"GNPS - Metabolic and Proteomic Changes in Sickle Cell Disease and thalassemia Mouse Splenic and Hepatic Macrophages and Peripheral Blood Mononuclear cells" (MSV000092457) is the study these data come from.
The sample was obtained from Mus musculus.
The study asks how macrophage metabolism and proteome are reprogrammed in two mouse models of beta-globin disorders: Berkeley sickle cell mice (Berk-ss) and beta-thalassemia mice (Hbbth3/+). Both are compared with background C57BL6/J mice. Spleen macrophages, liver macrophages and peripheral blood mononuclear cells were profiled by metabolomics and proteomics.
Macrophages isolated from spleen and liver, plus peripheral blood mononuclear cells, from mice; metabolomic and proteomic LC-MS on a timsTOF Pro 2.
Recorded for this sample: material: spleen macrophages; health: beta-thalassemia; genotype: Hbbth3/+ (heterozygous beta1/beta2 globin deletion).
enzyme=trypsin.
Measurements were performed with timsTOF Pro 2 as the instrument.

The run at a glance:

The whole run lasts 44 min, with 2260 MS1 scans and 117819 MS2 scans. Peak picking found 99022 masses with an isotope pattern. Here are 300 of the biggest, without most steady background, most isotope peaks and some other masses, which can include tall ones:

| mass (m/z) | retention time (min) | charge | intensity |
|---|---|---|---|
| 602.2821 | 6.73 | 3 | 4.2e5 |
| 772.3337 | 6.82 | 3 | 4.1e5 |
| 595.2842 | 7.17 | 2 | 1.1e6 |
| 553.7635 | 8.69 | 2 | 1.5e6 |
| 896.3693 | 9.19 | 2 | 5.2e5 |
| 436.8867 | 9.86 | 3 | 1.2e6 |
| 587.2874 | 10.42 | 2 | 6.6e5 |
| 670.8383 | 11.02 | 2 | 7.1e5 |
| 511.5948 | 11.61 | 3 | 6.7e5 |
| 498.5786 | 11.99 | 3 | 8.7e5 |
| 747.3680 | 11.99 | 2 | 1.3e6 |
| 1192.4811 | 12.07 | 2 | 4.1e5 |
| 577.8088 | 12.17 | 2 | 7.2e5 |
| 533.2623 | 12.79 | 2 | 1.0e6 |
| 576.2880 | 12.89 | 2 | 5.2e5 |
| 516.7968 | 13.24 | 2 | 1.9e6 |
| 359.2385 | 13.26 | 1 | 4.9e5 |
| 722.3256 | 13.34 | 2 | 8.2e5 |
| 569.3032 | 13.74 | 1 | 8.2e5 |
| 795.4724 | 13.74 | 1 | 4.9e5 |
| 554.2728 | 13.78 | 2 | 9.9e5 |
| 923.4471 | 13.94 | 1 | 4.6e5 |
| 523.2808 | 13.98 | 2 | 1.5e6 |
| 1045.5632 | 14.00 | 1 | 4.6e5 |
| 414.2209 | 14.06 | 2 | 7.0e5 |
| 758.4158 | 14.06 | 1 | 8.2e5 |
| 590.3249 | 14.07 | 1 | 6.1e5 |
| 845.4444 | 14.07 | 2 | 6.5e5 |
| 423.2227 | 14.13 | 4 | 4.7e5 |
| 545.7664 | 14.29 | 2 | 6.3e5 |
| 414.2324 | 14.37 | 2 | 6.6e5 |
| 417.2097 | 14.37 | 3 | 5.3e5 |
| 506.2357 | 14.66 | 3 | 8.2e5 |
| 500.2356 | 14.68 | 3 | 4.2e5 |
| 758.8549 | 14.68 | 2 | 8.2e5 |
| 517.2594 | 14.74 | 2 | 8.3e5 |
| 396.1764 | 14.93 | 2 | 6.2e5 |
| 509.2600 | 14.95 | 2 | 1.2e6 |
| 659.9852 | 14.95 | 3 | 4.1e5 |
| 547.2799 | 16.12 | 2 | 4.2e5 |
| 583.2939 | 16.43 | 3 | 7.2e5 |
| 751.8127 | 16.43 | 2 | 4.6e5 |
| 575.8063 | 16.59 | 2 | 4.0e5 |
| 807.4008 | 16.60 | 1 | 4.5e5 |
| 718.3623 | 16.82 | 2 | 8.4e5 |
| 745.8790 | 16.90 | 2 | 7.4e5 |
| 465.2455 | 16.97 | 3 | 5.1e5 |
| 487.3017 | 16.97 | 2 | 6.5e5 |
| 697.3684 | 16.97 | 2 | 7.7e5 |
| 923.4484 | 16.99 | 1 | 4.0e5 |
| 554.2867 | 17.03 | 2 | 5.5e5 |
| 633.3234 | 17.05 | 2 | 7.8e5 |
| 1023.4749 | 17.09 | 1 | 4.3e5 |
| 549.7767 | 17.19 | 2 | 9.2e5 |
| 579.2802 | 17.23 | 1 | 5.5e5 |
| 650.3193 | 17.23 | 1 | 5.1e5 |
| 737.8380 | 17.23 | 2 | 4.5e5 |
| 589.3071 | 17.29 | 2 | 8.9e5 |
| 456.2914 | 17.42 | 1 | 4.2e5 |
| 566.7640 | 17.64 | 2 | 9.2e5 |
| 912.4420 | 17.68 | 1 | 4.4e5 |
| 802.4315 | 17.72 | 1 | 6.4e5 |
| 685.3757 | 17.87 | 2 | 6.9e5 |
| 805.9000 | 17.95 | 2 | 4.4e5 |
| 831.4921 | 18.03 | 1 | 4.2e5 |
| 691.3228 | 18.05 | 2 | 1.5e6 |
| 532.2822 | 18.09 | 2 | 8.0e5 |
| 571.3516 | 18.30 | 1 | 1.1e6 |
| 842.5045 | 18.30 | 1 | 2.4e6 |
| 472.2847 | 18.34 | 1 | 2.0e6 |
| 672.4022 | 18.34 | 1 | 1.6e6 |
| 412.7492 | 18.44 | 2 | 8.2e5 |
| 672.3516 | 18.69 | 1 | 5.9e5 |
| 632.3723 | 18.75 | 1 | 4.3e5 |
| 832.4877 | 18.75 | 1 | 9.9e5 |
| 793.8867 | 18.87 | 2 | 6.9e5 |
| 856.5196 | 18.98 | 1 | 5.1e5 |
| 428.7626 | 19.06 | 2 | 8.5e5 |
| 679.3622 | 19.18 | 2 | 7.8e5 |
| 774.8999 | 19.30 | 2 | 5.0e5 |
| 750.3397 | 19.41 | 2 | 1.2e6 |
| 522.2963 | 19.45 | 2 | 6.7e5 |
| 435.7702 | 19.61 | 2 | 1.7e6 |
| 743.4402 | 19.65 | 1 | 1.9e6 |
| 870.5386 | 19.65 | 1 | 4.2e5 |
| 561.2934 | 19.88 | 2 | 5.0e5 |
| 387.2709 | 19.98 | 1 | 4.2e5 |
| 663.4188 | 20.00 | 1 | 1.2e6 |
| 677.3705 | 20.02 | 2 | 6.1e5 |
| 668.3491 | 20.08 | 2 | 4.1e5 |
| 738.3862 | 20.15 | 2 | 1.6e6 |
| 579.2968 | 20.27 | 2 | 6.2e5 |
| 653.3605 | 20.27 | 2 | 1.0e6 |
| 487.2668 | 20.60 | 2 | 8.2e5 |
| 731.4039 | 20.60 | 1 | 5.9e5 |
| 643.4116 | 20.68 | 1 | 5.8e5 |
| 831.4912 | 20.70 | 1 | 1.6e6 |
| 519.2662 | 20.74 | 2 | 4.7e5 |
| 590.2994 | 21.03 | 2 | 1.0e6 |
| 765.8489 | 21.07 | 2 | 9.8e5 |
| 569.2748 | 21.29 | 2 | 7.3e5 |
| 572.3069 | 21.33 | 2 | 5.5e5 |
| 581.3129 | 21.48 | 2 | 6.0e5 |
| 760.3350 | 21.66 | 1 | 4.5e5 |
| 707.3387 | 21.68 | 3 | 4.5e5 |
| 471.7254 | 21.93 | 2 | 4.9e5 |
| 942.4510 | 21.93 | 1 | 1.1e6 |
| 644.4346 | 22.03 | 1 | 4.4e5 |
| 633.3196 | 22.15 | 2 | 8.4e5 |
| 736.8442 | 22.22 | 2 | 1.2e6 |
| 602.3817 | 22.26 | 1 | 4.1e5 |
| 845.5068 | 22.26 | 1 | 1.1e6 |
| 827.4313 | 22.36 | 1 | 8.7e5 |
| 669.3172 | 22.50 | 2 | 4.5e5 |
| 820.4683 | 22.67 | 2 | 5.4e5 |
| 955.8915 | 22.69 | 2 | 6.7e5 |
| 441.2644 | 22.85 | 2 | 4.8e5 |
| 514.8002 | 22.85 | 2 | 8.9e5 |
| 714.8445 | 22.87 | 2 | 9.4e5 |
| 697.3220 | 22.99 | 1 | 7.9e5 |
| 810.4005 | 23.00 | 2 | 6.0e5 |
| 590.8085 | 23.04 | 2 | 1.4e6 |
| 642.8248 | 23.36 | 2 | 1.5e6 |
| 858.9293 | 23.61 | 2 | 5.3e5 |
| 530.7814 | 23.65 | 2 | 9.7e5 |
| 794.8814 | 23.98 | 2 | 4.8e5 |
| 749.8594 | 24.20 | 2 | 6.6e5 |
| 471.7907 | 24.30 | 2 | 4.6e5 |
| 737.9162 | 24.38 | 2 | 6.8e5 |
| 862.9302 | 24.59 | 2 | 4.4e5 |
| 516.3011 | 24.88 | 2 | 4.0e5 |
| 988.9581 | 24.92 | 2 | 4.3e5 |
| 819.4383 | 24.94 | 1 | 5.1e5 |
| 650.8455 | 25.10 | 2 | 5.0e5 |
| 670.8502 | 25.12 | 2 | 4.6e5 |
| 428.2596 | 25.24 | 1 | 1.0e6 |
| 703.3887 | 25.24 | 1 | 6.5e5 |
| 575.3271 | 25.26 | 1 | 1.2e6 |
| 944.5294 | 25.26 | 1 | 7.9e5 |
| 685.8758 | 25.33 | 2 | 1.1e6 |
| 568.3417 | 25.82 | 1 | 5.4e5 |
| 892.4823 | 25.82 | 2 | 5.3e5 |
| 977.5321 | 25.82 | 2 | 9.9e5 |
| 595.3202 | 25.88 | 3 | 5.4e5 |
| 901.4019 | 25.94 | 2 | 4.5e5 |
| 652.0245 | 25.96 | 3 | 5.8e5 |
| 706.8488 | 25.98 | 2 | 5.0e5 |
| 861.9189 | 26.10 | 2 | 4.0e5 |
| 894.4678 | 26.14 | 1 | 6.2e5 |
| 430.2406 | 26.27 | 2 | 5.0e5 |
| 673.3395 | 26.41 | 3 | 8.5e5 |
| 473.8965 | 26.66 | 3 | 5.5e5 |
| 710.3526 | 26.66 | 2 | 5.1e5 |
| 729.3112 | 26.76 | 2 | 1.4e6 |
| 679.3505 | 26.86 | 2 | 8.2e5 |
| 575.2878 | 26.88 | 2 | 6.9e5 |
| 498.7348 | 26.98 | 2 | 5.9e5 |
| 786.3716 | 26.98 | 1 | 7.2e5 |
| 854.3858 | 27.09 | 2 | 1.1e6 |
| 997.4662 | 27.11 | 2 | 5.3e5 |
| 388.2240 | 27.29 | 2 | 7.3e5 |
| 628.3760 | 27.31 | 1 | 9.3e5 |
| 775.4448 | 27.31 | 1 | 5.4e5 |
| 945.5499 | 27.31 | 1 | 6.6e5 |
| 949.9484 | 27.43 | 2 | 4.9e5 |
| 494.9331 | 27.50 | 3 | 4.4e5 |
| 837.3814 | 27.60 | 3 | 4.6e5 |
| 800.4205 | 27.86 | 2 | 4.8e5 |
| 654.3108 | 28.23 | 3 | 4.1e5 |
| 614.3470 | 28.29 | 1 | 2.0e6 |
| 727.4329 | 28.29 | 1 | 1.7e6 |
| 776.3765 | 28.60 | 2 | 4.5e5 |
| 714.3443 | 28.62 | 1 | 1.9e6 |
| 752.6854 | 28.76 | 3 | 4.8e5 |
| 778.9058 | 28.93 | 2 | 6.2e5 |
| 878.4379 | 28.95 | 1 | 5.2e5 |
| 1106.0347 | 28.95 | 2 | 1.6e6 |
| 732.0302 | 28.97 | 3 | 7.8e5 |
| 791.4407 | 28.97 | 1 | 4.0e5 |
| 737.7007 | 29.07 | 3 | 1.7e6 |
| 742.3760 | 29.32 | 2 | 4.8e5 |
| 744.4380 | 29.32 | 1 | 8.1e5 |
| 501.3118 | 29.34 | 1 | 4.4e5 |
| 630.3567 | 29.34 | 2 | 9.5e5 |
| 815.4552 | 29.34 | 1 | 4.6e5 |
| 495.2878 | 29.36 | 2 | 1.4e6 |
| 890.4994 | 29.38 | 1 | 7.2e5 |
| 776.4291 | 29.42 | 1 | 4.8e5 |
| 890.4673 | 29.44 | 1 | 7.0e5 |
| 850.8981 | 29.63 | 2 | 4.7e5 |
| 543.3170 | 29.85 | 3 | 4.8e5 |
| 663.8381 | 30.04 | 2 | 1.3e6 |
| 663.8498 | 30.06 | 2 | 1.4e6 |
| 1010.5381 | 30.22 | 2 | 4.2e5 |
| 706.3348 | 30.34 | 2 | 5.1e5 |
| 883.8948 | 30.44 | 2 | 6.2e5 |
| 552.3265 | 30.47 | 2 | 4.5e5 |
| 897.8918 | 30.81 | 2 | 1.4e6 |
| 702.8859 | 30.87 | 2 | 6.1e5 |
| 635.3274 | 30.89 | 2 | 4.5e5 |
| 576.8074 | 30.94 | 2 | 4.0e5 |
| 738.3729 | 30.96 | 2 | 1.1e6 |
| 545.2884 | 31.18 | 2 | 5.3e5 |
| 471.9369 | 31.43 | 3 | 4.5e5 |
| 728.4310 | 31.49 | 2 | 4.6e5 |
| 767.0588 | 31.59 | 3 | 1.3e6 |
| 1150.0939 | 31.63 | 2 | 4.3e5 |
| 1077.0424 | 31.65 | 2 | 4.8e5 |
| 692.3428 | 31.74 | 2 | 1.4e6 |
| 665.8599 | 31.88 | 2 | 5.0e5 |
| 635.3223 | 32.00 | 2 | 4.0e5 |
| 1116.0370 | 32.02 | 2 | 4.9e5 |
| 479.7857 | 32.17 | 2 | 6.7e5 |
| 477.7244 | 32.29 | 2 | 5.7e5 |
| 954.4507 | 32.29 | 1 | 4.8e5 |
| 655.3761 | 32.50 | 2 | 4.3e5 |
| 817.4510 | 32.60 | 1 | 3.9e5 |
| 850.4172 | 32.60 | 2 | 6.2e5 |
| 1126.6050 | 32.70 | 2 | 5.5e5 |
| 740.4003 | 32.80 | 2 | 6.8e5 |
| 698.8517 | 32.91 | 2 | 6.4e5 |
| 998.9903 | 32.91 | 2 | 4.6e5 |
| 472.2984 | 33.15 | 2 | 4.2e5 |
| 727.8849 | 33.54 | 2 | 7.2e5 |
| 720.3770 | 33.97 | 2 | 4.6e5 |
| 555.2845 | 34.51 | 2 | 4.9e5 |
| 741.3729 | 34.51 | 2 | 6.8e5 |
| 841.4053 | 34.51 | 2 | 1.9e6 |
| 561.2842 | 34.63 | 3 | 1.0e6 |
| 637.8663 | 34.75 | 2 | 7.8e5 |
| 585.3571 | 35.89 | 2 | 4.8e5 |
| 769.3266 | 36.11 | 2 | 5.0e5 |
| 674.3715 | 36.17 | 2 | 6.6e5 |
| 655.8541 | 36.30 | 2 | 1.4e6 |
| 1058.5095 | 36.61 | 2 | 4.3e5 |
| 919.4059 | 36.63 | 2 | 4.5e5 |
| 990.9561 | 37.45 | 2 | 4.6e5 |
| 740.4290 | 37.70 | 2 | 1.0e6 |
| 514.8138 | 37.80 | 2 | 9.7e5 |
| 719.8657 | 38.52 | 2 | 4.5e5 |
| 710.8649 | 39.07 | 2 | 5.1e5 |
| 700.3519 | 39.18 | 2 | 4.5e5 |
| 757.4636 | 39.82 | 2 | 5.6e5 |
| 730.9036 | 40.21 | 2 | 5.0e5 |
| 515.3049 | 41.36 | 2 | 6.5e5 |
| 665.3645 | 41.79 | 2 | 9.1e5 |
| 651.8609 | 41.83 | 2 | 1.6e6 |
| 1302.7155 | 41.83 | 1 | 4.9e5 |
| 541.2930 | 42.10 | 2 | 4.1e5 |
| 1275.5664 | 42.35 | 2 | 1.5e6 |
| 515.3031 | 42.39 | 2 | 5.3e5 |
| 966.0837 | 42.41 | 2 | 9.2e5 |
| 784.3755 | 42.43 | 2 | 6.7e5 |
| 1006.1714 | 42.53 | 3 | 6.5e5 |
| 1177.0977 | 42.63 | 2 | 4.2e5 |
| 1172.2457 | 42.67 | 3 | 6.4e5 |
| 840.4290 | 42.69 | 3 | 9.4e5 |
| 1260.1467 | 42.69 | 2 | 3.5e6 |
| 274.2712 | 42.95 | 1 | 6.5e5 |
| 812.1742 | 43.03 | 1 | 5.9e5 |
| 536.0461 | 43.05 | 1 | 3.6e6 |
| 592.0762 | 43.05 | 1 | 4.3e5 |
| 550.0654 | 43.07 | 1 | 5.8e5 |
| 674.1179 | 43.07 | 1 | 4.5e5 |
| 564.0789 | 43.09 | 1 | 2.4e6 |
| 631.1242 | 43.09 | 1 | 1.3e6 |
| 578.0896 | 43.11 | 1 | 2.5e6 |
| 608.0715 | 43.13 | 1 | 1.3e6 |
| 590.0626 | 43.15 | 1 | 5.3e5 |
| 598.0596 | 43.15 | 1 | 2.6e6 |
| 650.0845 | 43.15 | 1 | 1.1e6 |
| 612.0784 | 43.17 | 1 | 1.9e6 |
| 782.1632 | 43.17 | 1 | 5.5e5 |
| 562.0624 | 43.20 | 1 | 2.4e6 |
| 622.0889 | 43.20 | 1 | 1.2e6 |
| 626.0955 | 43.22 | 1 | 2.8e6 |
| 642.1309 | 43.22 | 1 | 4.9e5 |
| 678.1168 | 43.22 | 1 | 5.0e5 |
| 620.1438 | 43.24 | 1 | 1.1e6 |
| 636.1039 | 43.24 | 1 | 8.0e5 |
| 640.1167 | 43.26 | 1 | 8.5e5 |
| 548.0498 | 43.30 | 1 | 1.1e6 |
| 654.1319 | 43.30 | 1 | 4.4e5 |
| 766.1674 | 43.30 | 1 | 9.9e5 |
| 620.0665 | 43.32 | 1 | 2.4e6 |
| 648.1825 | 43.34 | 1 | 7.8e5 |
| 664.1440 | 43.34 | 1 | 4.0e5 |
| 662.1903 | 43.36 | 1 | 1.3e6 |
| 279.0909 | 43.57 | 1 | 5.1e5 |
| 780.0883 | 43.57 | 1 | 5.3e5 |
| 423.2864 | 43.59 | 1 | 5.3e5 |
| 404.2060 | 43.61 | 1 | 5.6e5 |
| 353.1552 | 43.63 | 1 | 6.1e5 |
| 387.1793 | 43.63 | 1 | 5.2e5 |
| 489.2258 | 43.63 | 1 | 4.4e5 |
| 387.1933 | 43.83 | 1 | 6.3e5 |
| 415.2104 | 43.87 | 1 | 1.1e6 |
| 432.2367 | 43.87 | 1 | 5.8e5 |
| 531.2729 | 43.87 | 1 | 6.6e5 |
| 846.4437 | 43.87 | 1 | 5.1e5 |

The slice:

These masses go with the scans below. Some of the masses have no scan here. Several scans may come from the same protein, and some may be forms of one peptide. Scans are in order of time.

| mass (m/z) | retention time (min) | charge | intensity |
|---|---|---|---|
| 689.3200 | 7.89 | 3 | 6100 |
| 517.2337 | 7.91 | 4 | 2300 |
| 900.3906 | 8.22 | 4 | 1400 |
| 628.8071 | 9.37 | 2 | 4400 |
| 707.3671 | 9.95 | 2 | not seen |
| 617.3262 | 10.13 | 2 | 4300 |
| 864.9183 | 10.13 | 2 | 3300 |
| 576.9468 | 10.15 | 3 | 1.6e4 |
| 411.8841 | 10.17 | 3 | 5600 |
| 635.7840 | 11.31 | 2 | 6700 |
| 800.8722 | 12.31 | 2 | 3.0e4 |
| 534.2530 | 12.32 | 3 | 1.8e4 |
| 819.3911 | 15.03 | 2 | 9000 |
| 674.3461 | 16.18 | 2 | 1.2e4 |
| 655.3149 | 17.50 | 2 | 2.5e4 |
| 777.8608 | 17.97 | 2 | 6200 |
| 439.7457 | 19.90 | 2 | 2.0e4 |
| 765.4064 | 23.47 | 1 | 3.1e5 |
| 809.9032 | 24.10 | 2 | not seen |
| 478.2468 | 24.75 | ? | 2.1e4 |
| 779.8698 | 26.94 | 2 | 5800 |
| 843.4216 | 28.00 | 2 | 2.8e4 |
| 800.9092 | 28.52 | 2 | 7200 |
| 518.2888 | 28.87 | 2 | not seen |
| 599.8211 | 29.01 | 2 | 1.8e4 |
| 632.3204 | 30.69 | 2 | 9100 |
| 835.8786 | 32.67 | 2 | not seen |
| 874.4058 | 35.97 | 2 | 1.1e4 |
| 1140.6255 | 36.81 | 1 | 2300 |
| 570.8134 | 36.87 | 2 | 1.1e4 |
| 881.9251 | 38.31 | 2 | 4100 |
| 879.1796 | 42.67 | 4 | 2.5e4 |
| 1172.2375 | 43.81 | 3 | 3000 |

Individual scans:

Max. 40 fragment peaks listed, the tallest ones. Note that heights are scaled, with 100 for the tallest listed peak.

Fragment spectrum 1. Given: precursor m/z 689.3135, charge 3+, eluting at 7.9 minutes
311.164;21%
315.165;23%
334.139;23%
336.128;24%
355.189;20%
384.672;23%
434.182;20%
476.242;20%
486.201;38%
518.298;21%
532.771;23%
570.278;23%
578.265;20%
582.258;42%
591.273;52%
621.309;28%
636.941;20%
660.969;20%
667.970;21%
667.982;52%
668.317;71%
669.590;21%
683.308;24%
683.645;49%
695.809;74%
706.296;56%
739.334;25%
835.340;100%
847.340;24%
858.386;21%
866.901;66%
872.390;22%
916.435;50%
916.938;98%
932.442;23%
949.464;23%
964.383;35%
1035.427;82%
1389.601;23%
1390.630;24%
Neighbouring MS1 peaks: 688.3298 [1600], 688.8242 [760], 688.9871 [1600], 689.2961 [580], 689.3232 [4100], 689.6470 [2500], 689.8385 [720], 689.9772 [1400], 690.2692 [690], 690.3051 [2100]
Peptide candidates: {"SM[+15.9949]VNTKPEKAEEDSEEAR": "firm, 99%"}
Interpreted peaks: 835.340 (y7) | 916.938 (y16(2+) 13C) | 1035.427 (y9) | 668.317 (prec-CH4SO(3+) 13C) | 866.901 (y15(2+)) | 706.296 (y6) | 591.273 (y5) | 667.982 (prec-CH4SO(3+)) | 916.435 (y16(2+)) | 683.645 (prec-NH3(3+)) | 582.258 (y10(2+)) | 964.383 (y8) | 683.308 (prec-H2O(3+)) | 334.139 (b3) | 315.165 (int VNT) | 1389.601 (y12) | 858.386 (y15-NH3(2+)) | 578.265 (y15(3+))

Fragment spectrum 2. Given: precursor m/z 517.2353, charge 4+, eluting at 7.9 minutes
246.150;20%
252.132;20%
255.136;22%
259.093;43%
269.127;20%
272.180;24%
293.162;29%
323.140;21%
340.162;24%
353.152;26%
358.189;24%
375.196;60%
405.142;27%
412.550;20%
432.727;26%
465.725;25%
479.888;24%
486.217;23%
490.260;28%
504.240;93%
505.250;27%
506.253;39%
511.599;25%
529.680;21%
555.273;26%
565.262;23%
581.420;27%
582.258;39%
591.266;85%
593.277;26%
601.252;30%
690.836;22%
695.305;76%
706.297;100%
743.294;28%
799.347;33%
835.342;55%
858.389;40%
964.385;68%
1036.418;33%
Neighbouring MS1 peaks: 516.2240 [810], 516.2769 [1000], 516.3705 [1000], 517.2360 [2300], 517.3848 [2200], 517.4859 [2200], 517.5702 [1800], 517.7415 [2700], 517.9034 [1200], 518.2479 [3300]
The same neutral mass as scan 1, at another charge and at about the same time. Shared peaks include scan 1's y5, y6, y7, y8 and y10(2+).
Peptide candidates: {"SM[+15.9949]VNTKPEKAEEDSEEAR": "good, 90%"}
Interpreted peaks: 706.297 (y6) | 504.240 (y4) | 591.266 (y5) | 695.305 (y12(2+)) | 964.385 (y8) | 375.196 (y3) | 835.342 (y7) | 259.093 (int EE) | 858.389 (y15-NH3(2+)) | 582.258 (y10(2+)) | 555.273 (int PEKAE) | 246.150 (y2)

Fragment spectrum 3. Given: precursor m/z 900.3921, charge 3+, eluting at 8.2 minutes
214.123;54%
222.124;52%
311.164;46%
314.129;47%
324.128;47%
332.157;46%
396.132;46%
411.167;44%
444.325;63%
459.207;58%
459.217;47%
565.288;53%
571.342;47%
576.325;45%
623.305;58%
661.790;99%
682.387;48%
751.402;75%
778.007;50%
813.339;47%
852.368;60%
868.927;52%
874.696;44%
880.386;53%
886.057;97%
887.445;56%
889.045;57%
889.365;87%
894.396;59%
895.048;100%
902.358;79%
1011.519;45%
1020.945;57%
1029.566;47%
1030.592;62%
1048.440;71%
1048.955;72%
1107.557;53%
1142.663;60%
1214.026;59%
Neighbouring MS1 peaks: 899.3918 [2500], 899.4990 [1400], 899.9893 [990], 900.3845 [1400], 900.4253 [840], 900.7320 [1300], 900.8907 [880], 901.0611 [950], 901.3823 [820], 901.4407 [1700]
Peptide candidates: unassigned

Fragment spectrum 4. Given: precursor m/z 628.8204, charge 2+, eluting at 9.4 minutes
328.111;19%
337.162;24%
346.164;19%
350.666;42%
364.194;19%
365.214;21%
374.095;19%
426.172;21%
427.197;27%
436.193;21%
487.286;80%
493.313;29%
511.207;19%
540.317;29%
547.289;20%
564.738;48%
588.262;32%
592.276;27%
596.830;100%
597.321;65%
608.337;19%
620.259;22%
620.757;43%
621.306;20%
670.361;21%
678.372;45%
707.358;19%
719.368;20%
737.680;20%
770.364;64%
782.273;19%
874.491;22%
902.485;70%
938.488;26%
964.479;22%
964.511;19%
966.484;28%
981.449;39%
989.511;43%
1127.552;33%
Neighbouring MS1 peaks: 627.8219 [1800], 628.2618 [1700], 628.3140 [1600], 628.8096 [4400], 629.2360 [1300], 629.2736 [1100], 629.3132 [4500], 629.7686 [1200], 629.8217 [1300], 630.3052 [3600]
Peptide candidates: {"[+42.0106]-M[+15.9949]RPQQAPVSGK": "tentative, 60%"}
Interpreted peaks: 596.830 (prec-CH4SO(2+)) | 487.286 (y5) | 902.485 (b8-CH4SO) | 770.364 (b6) | 989.511 (b9-CH4SO) | 540.317 (y6-H2O) | 966.484 (b8) | 938.488 (a8) | 426.172 (b3-NH3)

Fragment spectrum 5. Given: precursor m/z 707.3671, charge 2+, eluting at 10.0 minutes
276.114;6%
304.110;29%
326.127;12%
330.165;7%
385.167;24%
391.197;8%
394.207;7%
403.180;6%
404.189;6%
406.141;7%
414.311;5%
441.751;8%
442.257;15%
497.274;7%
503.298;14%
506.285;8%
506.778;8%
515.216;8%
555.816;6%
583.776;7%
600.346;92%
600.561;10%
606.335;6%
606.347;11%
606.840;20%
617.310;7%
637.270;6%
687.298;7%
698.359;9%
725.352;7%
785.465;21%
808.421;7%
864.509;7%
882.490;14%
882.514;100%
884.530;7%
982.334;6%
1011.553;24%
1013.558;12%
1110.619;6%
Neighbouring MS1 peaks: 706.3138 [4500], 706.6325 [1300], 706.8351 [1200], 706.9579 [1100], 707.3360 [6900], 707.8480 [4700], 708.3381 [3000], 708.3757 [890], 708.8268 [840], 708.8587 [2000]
Peptide candidates: {"SDTVEPGKPGVATR": "firm, 99%"}
Interpreted peaks: 882.514 (y9) | 600.346 (y6) | 304.110 (b3) | 1011.553 (y10) | 385.167 (b4-H2O) | 785.465 (y8) | 503.298 (y5) | 698.359 (prec-H2O(2+)) | 506.285 (y10(2+)) | 497.274 (y10-H2O(2+)) | 330.165 (int TVE) | 864.509 (y9-H2O) | 276.114 (a3) | 403.180 (b4) | 555.816 (y11(2+)) | 606.335 (y12(2+)) | 1110.619 (y11)

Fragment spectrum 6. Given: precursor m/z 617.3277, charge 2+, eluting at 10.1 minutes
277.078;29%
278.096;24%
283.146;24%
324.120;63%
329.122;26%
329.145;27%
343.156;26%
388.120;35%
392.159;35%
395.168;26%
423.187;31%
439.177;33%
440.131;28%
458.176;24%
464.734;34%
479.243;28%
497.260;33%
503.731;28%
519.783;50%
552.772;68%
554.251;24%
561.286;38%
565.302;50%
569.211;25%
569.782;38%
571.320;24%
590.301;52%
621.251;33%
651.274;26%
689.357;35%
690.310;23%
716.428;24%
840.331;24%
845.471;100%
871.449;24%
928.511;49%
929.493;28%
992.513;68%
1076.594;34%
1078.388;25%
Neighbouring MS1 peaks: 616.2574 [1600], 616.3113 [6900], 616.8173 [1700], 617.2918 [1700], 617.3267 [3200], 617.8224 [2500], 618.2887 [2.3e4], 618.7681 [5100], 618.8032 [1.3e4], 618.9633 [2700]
Peptide candidates: {"LQM[+15.9949]EVNDIKK": "good, 90%"}
Interpreted peaks: 845.471 (y7) | 992.513 (y8) | 928.511 (y8-CH4SO) | 716.428 (y6)

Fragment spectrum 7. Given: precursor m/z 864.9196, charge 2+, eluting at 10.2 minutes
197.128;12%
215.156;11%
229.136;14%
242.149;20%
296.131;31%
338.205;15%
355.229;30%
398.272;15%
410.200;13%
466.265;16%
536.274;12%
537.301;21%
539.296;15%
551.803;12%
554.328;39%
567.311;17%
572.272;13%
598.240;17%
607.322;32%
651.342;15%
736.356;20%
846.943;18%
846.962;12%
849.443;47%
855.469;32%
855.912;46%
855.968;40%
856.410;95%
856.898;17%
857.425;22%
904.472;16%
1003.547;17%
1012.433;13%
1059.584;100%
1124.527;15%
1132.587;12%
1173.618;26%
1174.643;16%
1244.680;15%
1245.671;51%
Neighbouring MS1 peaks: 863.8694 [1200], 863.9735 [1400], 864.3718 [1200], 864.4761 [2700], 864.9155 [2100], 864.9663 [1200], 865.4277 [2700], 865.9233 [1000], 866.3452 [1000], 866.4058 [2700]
Peptide candidates: {"HGTC[+57.0215]AAQVDALNSEKK": "good, 90%"}
Interpreted peaks: 856.410 (prec-NH3(2+)) | 855.912 (prec-H2O(2+)) | 296.131 (b3) | 598.240 (b6) | 1003.547 (y9) | 904.472 (y8) | 1124.527 (b11)

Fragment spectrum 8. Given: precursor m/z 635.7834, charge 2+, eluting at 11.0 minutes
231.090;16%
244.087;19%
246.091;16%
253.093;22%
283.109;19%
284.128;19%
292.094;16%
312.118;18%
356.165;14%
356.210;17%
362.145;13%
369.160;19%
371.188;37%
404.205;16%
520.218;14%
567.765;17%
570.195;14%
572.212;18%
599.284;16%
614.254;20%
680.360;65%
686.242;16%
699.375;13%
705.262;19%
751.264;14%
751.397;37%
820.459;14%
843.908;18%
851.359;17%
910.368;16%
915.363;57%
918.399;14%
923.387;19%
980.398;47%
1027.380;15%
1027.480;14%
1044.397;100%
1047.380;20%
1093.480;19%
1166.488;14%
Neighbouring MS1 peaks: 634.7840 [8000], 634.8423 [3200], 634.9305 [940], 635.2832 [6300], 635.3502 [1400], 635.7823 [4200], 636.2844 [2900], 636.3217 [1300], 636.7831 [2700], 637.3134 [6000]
Peptide candidates: {"IIETETM[+15.9949]M[+15.9949]DR": "tentative, 60%"}
Interpreted peaks: 1044.397 (y8) | 915.363 (y7) | 980.398 (y8-CH4SO) | 1093.480 (y9-CH4SO) | 851.359 (y7-CH4SO) | 1027.380 (y8-NH3) | 520.218 (y4-CH4SO)

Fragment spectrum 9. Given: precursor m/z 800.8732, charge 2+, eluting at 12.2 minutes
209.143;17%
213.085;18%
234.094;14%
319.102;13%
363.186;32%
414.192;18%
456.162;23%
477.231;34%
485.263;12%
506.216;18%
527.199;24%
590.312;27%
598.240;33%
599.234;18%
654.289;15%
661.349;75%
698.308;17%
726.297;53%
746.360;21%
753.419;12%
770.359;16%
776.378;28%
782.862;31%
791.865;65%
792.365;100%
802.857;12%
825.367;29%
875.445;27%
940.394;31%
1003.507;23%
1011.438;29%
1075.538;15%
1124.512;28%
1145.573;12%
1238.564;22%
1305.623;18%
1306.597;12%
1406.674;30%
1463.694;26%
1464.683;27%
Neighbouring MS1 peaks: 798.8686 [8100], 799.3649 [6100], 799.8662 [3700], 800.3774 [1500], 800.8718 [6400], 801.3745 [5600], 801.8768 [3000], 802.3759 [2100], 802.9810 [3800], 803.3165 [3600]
Against scan 7, the neutral mass is about 128.09 Da lighter. Recurring here: scan 7's b6 and b11. Shifted by that mass: scan 7's y8 to 776.378 (y7 here), y9 to 875.445 (y8 here).
Peptide candidates: {"HGTC[+57.0215]AAQVDALNSEK": "firm, 99%"}
Interpreted peaks: 792.365 (prec-NH3(2+)) | 661.349 (y6) | 791.865 (prec-H2O(2+)) | 726.297 (b7) | 477.231 (y4) | 598.240 (b6) | 363.186 (y3) | 940.394 (b9) | 1406.674 (y13) | 1011.438 (b10) | 825.367 (b8) | 776.378 (y7) | 1124.512 (b11) | 875.445 (y8) | 590.312 (y5) | 1463.694 (y14) | 527.199 (b5) | 456.162 (b4) | 1003.507 (y9) | 1238.564 (b12) | 506.216 (b10(2+)) | 1305.623 (y12) | 698.308 (a7) | 654.289 (b13-H2O(2+)) | 1145.573 (y11)

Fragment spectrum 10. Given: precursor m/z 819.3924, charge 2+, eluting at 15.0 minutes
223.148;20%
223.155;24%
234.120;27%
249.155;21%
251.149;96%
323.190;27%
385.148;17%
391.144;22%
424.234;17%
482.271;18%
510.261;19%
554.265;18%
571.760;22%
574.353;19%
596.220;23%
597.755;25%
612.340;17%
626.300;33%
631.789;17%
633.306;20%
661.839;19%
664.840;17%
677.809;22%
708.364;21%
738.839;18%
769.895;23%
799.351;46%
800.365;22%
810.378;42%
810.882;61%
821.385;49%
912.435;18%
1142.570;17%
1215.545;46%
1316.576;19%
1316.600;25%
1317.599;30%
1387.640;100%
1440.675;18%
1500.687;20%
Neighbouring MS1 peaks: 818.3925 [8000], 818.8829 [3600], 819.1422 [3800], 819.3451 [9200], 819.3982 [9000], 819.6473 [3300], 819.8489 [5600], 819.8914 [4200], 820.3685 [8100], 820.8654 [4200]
Peptide candidates: {"HLATSDTLASSSEYR": "firm, 99%"}
Interpreted peaks: 1387.640 (y13) | 251.149 (b2) | 810.882 (prec-NH3(2+)) | 799.351 (y7) | 1215.545 (y11) | 810.378 (prec-H2O(2+)) | 1317.599 (y12 13C) | 1316.600 (y12) | 223.155 (a2) | 391.144 (int SSSE) | 510.261 (b5) | 482.271 (a5) | 912.435 (y8) | 554.265 (y4)

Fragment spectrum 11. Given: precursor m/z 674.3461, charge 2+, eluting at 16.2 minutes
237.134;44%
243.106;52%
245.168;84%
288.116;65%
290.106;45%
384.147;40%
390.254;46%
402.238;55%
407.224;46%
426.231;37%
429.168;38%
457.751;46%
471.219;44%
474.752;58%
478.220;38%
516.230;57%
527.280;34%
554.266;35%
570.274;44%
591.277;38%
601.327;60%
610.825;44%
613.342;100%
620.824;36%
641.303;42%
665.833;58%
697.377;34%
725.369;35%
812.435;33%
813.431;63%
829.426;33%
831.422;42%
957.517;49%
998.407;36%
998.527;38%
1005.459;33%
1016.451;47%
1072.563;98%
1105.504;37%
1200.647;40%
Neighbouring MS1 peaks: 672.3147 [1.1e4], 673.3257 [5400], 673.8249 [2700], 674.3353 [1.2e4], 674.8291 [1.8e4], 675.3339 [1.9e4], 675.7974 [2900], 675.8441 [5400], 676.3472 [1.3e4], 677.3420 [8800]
Peptide candidates: {"M[+15.9949]KDVTEGIDVPK": "good, 90%"}
Interpreted peaks: 1072.563 (y10) | 665.833 (prec-NH3(2+)) | 957.517 (y9) | 1200.647 (y11) | 591.277 (b5) | 527.280 (b5-CH4SO) | 1005.459 (b9)

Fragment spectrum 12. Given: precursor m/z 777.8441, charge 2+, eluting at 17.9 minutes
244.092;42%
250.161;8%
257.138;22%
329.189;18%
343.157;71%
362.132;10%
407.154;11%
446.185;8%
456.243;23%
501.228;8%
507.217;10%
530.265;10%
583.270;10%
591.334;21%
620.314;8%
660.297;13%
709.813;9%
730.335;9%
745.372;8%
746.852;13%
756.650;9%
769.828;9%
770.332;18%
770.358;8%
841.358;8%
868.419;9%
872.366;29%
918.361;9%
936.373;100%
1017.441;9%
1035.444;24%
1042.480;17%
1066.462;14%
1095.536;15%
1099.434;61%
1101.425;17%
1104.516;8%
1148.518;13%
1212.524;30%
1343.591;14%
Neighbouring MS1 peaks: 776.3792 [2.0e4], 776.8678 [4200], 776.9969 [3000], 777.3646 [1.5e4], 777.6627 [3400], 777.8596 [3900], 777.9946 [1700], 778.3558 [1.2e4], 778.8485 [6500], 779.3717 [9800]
Peptide candidates: {"DQVIYPDSAEDM[+15.9949]R": "good, 90%"}
Interpreted peaks: 936.373 (y8) | 343.157 (b3) | 1099.434 (y9) | 244.092 (b2) | 1212.524 (y10) | 456.243 (b4) | 1148.518 (y10-CH4SO) | 660.297 (y6-CH4SO) | 918.361 (y8-H2O)

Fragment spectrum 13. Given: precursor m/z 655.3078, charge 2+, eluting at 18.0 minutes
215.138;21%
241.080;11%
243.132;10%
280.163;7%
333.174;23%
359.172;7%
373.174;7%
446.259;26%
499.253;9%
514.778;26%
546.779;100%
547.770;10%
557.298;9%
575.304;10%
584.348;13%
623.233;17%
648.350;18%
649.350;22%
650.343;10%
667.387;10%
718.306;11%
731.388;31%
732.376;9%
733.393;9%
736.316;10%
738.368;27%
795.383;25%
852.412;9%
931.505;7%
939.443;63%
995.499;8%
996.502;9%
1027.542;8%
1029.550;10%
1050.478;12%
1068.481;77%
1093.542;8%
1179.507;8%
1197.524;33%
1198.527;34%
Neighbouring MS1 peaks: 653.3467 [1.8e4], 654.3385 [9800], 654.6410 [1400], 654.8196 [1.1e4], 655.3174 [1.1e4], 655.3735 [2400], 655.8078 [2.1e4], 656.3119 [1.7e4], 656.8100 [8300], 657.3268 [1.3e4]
Peptide candidates: unidentified

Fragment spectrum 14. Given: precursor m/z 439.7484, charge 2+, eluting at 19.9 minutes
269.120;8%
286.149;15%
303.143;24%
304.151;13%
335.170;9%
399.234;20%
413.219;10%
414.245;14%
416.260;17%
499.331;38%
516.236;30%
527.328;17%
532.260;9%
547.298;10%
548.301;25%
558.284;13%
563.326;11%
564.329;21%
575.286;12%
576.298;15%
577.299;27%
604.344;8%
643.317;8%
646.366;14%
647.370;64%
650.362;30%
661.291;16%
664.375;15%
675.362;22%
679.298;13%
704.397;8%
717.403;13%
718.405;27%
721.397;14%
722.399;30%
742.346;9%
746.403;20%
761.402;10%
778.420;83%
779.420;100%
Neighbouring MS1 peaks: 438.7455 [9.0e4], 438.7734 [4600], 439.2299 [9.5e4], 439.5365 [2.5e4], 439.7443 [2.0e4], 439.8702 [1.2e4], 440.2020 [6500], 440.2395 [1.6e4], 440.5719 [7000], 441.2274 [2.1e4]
Peptide candidates: no reliable match

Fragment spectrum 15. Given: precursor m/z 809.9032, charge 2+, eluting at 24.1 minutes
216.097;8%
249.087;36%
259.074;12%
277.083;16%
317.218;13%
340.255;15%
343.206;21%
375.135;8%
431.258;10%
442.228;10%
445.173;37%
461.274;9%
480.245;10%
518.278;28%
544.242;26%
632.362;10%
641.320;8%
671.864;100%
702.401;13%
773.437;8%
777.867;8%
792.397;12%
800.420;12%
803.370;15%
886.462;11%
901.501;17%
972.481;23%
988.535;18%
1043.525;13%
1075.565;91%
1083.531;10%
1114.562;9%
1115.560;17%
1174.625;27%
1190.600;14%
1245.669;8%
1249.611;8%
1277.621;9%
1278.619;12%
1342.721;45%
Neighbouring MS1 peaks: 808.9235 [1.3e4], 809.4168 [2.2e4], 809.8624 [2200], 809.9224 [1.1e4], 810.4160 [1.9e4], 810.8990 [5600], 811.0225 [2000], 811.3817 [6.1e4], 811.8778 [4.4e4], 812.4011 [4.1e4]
Peptide candidates: {"M[+15.9949]EPAVSSQAAIEELK": "firm, 99%"}
Interpreted peaks: 671.864 (y13(2+)) | 1075.565 (y10) | 1342.721 (y13) | 445.173 (b4) | 249.087 (a2) | 518.278 (y4) | 1174.625 (y11) | 544.242 (b5) | 988.535 (y9) | 901.501 (y8) | 277.083 (b2) | 702.401 (y6) | 259.074 (b2-H2O) | 442.228 (int PAVSS) | 480.245 (b5-CH4SO) | 773.437 (y7) | 1245.669 (y12) | 216.097 (int SQ)
Probably mixed in: LLIYAASNQGSGVPAR, 2+, precursor 808.94. Ions: 343.206 (y3) | 972.481 (y10) | 1043.525 (y11) | 1114.562 (y12) | 1277.621 (y13)

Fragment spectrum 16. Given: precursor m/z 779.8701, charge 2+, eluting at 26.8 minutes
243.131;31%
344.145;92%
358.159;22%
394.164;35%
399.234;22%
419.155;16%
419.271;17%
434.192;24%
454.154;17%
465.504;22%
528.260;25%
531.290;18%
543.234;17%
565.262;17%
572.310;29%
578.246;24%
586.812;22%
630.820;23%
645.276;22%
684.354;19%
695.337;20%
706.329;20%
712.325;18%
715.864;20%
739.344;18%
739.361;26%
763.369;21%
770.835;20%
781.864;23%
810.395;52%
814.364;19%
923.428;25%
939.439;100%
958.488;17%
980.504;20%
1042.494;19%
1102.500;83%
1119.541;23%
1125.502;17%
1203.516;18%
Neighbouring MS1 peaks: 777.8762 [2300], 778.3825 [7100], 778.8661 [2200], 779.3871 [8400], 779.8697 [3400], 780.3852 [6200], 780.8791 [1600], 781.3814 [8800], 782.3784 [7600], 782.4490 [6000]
Peptide candidates: {"VDELYEAYC[+57.0215]IQR": "good, 90%"}
Interpreted peaks: 939.439 (y7) | 344.145 (b3) | 1102.500 (y8) | 810.395 (y6) | 739.361 (y5) | 399.234 (y3-NH3) | 358.159 (int DEL)

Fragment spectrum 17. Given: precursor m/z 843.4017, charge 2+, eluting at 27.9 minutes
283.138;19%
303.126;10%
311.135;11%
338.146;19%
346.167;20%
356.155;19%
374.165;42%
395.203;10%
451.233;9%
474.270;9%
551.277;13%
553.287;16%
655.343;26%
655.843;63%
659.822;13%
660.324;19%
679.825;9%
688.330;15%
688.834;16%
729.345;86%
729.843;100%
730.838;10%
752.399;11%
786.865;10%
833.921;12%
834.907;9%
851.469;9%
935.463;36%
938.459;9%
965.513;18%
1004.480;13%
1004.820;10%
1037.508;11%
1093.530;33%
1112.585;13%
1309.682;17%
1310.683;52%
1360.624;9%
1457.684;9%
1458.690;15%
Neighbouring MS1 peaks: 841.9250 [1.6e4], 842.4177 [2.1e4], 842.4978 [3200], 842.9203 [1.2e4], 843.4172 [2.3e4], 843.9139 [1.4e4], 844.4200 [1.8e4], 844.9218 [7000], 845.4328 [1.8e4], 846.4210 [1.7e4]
Peptide candidates: {"FYGPQGTPYEGGVWK": "good, 90%"}
Interpreted peaks: 935.463 (y8) | 1093.530 (y10) | 660.324 (y12(2+) 13C) | 688.834 (y13(2+) 13C) | 688.330 (y13(2+)) | 659.822 (y12(2+)) | 311.135 (b2) | 679.825 (y13-NH3(2+))

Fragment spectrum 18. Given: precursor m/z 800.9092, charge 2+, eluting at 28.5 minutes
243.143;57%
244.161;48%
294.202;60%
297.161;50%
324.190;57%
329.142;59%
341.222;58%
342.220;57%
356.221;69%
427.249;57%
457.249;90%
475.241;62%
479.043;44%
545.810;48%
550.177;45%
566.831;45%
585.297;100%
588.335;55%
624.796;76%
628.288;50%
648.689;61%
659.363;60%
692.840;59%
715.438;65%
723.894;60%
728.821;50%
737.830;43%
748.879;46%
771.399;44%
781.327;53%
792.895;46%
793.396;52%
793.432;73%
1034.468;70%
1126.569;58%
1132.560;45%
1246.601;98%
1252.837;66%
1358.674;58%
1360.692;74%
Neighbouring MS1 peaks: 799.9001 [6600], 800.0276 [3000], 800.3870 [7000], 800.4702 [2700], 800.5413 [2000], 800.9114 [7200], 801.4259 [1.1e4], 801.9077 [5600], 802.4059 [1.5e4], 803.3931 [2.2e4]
Peptide candidates: no confident match

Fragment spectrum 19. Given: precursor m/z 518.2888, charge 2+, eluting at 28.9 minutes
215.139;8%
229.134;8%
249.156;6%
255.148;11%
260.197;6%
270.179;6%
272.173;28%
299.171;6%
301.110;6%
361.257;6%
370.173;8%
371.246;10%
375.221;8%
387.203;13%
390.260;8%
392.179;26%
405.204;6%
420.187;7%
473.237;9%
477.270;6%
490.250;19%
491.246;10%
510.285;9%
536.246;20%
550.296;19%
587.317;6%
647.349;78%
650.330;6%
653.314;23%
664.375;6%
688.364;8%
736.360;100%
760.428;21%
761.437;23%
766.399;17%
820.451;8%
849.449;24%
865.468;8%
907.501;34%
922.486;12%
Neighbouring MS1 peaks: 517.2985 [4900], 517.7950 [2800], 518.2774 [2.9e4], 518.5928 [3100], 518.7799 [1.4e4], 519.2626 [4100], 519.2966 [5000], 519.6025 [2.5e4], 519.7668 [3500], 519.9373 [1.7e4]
Peptide candidates: {"LGVLYDLDK": "good, 90%"}
Interpreted peaks: 653.314 (y5) | 490.250 (y4) | 766.399 (y6) | 922.486 (y8) | 865.468 (y7) | 375.221 (y3) | 270.179 (b3)
Probably mixed in: WISIMTER, 2+, precursor 518.26. Ions: 387.203 (b3) | 536.246 (y4) | 736.360 (y6) | 849.449 (y7)

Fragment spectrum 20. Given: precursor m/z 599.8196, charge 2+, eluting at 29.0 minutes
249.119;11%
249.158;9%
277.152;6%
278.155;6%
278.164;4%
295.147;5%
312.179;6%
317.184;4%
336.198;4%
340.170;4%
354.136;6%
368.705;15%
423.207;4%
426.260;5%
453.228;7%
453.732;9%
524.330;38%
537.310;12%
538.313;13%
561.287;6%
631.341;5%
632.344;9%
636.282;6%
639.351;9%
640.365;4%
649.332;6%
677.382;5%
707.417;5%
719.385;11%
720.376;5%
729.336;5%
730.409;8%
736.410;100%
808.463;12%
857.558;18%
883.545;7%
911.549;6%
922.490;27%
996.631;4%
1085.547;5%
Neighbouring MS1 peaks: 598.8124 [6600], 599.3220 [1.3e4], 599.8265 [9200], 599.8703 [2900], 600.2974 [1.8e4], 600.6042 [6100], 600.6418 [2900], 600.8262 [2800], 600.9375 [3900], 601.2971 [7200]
Peptide candidates: {"IYWPDVIHR": "firm, 99%"}
Interpreted peaks: 736.410 (y6) | 524.330 (y4) | 922.490 (y7) | 368.705 (y6(2+)) | 719.385 (y6-NH3) | 249.158 (a2) | 639.351 (y5) | 453.228 (y7-NH3(2+)) | 312.179 (y2) | 277.152 (b2) | 295.147 (y2-NH3) | 1085.547 (y8)

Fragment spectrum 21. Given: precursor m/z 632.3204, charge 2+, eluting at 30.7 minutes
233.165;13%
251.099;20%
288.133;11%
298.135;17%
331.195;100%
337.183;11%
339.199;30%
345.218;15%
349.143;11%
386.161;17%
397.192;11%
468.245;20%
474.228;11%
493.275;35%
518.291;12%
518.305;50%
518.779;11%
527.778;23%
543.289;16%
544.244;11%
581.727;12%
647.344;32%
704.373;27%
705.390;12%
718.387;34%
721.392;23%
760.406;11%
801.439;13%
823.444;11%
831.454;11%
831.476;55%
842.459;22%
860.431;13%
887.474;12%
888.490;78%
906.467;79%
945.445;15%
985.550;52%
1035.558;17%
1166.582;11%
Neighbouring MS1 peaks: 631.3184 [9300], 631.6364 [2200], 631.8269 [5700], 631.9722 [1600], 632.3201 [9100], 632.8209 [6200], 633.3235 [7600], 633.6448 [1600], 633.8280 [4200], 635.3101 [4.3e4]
Peptide candidates: {"DYPGLAEPVFR": "firm, 99%"}
Interpreted peaks: 888.490 (y8) | 831.476 (y7) | 985.550 (y9) | 518.305 (y4) | 493.275 (y9(2+)) | 718.387 (y6) | 647.344 (y5) | 339.199 (int PGLA) | 251.099 (a2) | 468.245 (int PGLAE)

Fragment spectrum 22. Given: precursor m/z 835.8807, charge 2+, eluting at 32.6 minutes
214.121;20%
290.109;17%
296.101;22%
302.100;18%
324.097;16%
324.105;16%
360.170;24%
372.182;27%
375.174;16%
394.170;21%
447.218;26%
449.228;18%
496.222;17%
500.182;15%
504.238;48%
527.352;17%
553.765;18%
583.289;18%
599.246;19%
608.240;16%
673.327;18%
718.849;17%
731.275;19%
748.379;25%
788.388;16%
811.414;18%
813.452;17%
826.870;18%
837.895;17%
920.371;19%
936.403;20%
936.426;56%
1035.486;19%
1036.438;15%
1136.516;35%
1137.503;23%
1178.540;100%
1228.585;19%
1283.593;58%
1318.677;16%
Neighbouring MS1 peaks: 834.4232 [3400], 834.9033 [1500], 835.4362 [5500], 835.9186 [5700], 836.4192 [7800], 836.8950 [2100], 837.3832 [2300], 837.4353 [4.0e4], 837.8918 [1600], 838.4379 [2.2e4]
Peptide candidates: {"NIC[+57.0215]FTVW[+31.9898]DVGGQDK": "tentative, 40%"}
Interpreted peaks: 1283.593 (y11) | 504.238 (y5) | 1136.516 (y10) | 372.182 (y3-H2O) | 447.218 (y4) | 360.170 (a3) | 936.403 (y8) | 1035.486 (y9) | 826.870 (prec-H2O(2+))

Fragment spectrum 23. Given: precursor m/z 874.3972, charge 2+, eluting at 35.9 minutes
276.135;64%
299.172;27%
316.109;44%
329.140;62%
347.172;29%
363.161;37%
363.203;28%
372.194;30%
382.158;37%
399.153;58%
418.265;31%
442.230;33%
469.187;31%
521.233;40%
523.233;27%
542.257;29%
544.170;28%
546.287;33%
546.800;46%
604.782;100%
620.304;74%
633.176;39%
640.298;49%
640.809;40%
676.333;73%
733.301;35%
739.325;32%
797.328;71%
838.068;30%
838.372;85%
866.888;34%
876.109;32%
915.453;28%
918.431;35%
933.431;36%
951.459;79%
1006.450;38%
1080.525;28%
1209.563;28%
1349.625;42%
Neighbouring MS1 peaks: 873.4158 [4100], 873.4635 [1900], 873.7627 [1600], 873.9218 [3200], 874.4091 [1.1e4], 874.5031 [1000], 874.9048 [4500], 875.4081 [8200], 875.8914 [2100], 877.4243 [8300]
Peptide candidates: {"FQSSAVM[+15.9949]ALQEASEAY": "firm, 99%"}
Interpreted peaks: 838.372 (b8) | 951.459 (b9) | 620.304 (b6) | 797.328 (y7) | 276.135 (b2) | 1349.625 (b13-NH3) | 521.233 (b5) | 363.161 (b3) | 382.158 (y3) | 933.431 (b9-H2O) | 442.230 (int ALQE) | 469.187 (y4) | 1209.563 (y11-H2O)

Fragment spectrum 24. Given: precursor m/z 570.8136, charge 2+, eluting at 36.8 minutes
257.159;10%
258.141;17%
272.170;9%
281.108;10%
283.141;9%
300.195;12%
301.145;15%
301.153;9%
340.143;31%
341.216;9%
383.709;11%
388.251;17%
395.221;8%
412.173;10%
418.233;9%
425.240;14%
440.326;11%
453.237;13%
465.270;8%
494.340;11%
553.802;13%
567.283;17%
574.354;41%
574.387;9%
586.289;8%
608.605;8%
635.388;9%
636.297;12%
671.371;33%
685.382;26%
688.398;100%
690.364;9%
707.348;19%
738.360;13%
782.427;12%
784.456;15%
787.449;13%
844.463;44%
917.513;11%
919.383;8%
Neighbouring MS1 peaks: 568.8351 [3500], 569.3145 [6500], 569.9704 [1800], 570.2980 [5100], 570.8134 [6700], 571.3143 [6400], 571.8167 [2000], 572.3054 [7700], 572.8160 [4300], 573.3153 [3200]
Peptide candidates: {"[-17.0265]-QIDLNSVLQK": "good, 90%"}
Interpreted peaks: 688.398 (y6) | 574.354 (y5) | 671.371 (y6-NH3) | 567.283 (b5) | 388.251 (y3) | 258.141 (y2-NH3) | 784.456 (y7-NH3) | 425.240 (a4) | 453.237 (b4) | 636.297 (b6-H2O) | 257.159 (y2-H2O) | 341.216 (int VLQ)

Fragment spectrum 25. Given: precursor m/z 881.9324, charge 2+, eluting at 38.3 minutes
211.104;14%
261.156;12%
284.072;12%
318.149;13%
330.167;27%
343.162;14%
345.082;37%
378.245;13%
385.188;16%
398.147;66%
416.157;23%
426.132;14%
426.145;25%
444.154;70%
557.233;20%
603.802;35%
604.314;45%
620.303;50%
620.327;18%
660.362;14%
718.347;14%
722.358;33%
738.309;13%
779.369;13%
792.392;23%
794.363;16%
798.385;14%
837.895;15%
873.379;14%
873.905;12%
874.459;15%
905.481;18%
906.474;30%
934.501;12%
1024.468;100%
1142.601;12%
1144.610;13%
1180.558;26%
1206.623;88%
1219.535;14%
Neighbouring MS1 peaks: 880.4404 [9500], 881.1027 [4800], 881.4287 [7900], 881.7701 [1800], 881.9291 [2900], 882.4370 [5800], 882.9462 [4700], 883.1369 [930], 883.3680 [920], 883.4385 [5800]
Peptide candidates: {"C[+57.0215]N[-17.0265]SVLPGFIATPM[+15.9949]TQK": "speculative, 35%"}
Interpreted peaks: 1206.623 (y11) | 444.154 (b4) | 620.303 (y5) | 345.082 (b3) | 603.802 (y11(2+)) | 426.145 (b4-H2O) | 792.392 (y7) | 416.157 (a4) | 557.233 (b5) | 905.481 (y8) | 660.362 (y12(2+))

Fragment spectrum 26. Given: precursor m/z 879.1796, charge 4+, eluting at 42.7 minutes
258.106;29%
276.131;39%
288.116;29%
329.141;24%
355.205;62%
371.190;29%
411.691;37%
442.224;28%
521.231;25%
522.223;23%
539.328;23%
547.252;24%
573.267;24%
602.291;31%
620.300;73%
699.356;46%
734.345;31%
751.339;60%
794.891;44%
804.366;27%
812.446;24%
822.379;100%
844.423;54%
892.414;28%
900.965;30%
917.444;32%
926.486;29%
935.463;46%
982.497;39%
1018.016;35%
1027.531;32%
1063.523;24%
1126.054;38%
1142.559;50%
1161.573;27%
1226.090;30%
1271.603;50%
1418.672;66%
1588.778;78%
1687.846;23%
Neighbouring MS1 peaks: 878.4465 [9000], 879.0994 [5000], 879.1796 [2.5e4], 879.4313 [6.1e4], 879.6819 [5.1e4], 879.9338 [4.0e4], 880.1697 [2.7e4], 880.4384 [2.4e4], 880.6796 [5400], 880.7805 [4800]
Compared with scan 23, the neutral mass is about 1765.91 Da heavier. Recurring here: scan 23's b2, b5 and b6.
Peptide candidates: {"FQSSAVMALQEASEAYLVGLFEDTNLC[+57.0215]AIHAK": "firm, 99%"}
Interpreted peaks: 822.379 (b8) | 1588.778 (y14) | 620.300 (b6) | 1418.672 (y12) | 355.205 (y3) | 751.339 (b7) | 844.423 (y15(2+)) | 1271.603 (y11) | 1142.559 (y10) | 935.463 (b9) | 699.356 (y6) | 794.891 (y14(2+)) | 982.497 (y17(2+)) | 276.131 (b2) | 1126.054 (y20(2+)) | 1018.016 (y18(2+)) | 1027.531 (y9) | 917.444 (b9-H2O) | 602.291 (b6-H2O) | 900.965 (y16(2+)) | 1226.090 (y22(2+)) | 926.486 (y8) | 371.190 (int LQE) | 288.116 (int EAS) | 258.106 (int QE) | 1161.573 (y21(2+)) | 804.366 (b8-H2O) | 521.231 (b5) | 1063.523 (b10) | 812.446 (y7) | 539.328 (y5) | 1687.846 (y15)

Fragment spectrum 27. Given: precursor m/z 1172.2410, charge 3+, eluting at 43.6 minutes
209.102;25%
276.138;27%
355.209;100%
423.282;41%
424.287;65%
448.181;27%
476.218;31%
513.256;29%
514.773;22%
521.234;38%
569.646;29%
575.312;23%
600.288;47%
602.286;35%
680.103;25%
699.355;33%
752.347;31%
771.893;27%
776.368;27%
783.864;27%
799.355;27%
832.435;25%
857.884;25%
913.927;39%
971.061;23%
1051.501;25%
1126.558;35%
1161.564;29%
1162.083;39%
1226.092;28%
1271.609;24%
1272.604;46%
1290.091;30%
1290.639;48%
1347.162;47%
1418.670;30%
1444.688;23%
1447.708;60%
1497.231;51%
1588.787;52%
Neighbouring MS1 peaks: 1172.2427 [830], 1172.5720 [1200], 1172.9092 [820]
Peptide candidates: unknown

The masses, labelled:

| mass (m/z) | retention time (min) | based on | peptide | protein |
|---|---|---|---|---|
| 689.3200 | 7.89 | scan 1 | SM[+15.9949]VNTKPEKAEEDSEEAR | Cdc37 |
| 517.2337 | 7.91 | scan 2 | SM[+15.9949]VNTKPEKAEEDSEEAR | Cdc37 |
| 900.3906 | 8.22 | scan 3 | not assigned | - |
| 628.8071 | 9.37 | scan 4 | [+42.0106]-M[+15.9949]RPQQAPVSGK (uncertain) | Golga7, if the peptide is right |
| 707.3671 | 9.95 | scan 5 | SDTVEPGKPGVATR | Ripor2 |
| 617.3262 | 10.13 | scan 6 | LQM[+15.9949]EVNDIKK | Sh3kbp1 |
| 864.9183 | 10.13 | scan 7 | HGTC[+57.0215]AAQVDALNSEKK | Rnaset2b |
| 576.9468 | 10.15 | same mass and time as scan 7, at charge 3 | HGTC[+57.0215]AAQVDALNSEKK | Rnaset2b |
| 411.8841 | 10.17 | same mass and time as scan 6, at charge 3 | LQM[+15.9949]EVNDIKK | Sh3kbp1 |
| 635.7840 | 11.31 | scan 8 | IIETETM[+15.9949]M[+15.9949]DR (uncertain) | Armc8, if the peptide is right |
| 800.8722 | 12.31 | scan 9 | HGTC[+57.0215]AAQVDALNSEK | Rnaset2b |
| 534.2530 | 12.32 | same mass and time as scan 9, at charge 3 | HGTC[+57.0215]AAQVDALNSEK | Rnaset2b |
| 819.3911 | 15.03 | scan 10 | HLATSDTLASSSEYR | Ermp1 |
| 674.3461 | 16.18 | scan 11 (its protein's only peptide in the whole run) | M[+15.9949]KDVTEGIDVPK | Ints12 (rests on one peptide) |
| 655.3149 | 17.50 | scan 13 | not assigned | - |
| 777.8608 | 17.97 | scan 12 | DQVIYPDSAEDM[+15.9949]R | Abcd1 |
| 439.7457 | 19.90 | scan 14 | not assigned | - |
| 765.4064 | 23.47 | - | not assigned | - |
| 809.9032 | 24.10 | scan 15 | M[+15.9949]EPAVSSQAAIEELK | Sh3kbp1 |
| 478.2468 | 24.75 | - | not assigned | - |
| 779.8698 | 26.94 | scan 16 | VDELYEAYC[+57.0215]IQR | Ripor2 |
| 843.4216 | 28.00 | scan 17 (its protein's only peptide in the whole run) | FYGPQGTPYEGGVWK | Ube2h (rests on one peptide) |
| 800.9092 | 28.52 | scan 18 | not assigned | - |
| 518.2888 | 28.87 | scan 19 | LGVLYDLDK | Ripor2 |
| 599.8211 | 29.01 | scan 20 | IYWPDVIHR | Rnaset2b |
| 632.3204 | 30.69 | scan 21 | DYPGLAEPVFR | Ripor2 |
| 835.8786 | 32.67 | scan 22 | NIC[+57.0215]FTVW[+31.9898]DVGGQDK (only a guess) | Arf5 (or a close relative), if the peptide is right |
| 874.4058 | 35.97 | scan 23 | FQSSAVM[+15.9949]ALQEASEAY | H3c2 |
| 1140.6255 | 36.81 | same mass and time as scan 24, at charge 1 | [-17.0265]-QIDLNSVLQK | Rnaset2b |
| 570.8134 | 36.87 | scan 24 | [-17.0265]-QIDLNSVLQK | Rnaset2b |
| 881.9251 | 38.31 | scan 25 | C[+57.0215]N[-17.0265]SVLPGFIATPM[+15.9949]TQK (only a guess) | Hsd17b8, if the peptide is right |
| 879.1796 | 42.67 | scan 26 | FQSSAVMALQEASEAYLVGLFEDTNLC[+57.0215]AIHAK | H3c2 |
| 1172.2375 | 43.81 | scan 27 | not assigned | - |

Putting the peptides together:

- Scans 5, 16, 19 and 21: 4 peptides of Rho family-interacting cell polarization regulator 2 (Ripor2, Q80U16). These scans cover residues 137-145, 164-175, 521-534 and 859-869 of its 1078 residues.
- Scans 6 and 15: 2 peptides of SH3 domain-containing kinase-binding protein 1 (Sh3kbp1, Q8R550). These scans cover residues 643-657 and 695-704 of its 709 residues.
- Scans 7, 9, 20 and 24: 4 peptides of Ribonuclease T2-B (Rnaset2b, C0HKG6). These scans cover residues 99-107, 122-137 and 148-157 of its 259 residues.
- Scans 23 and 26: 2 peptides of Histone H3.2 (H3c2, P84228). These scans cover residues 85-116 of its 136 residues.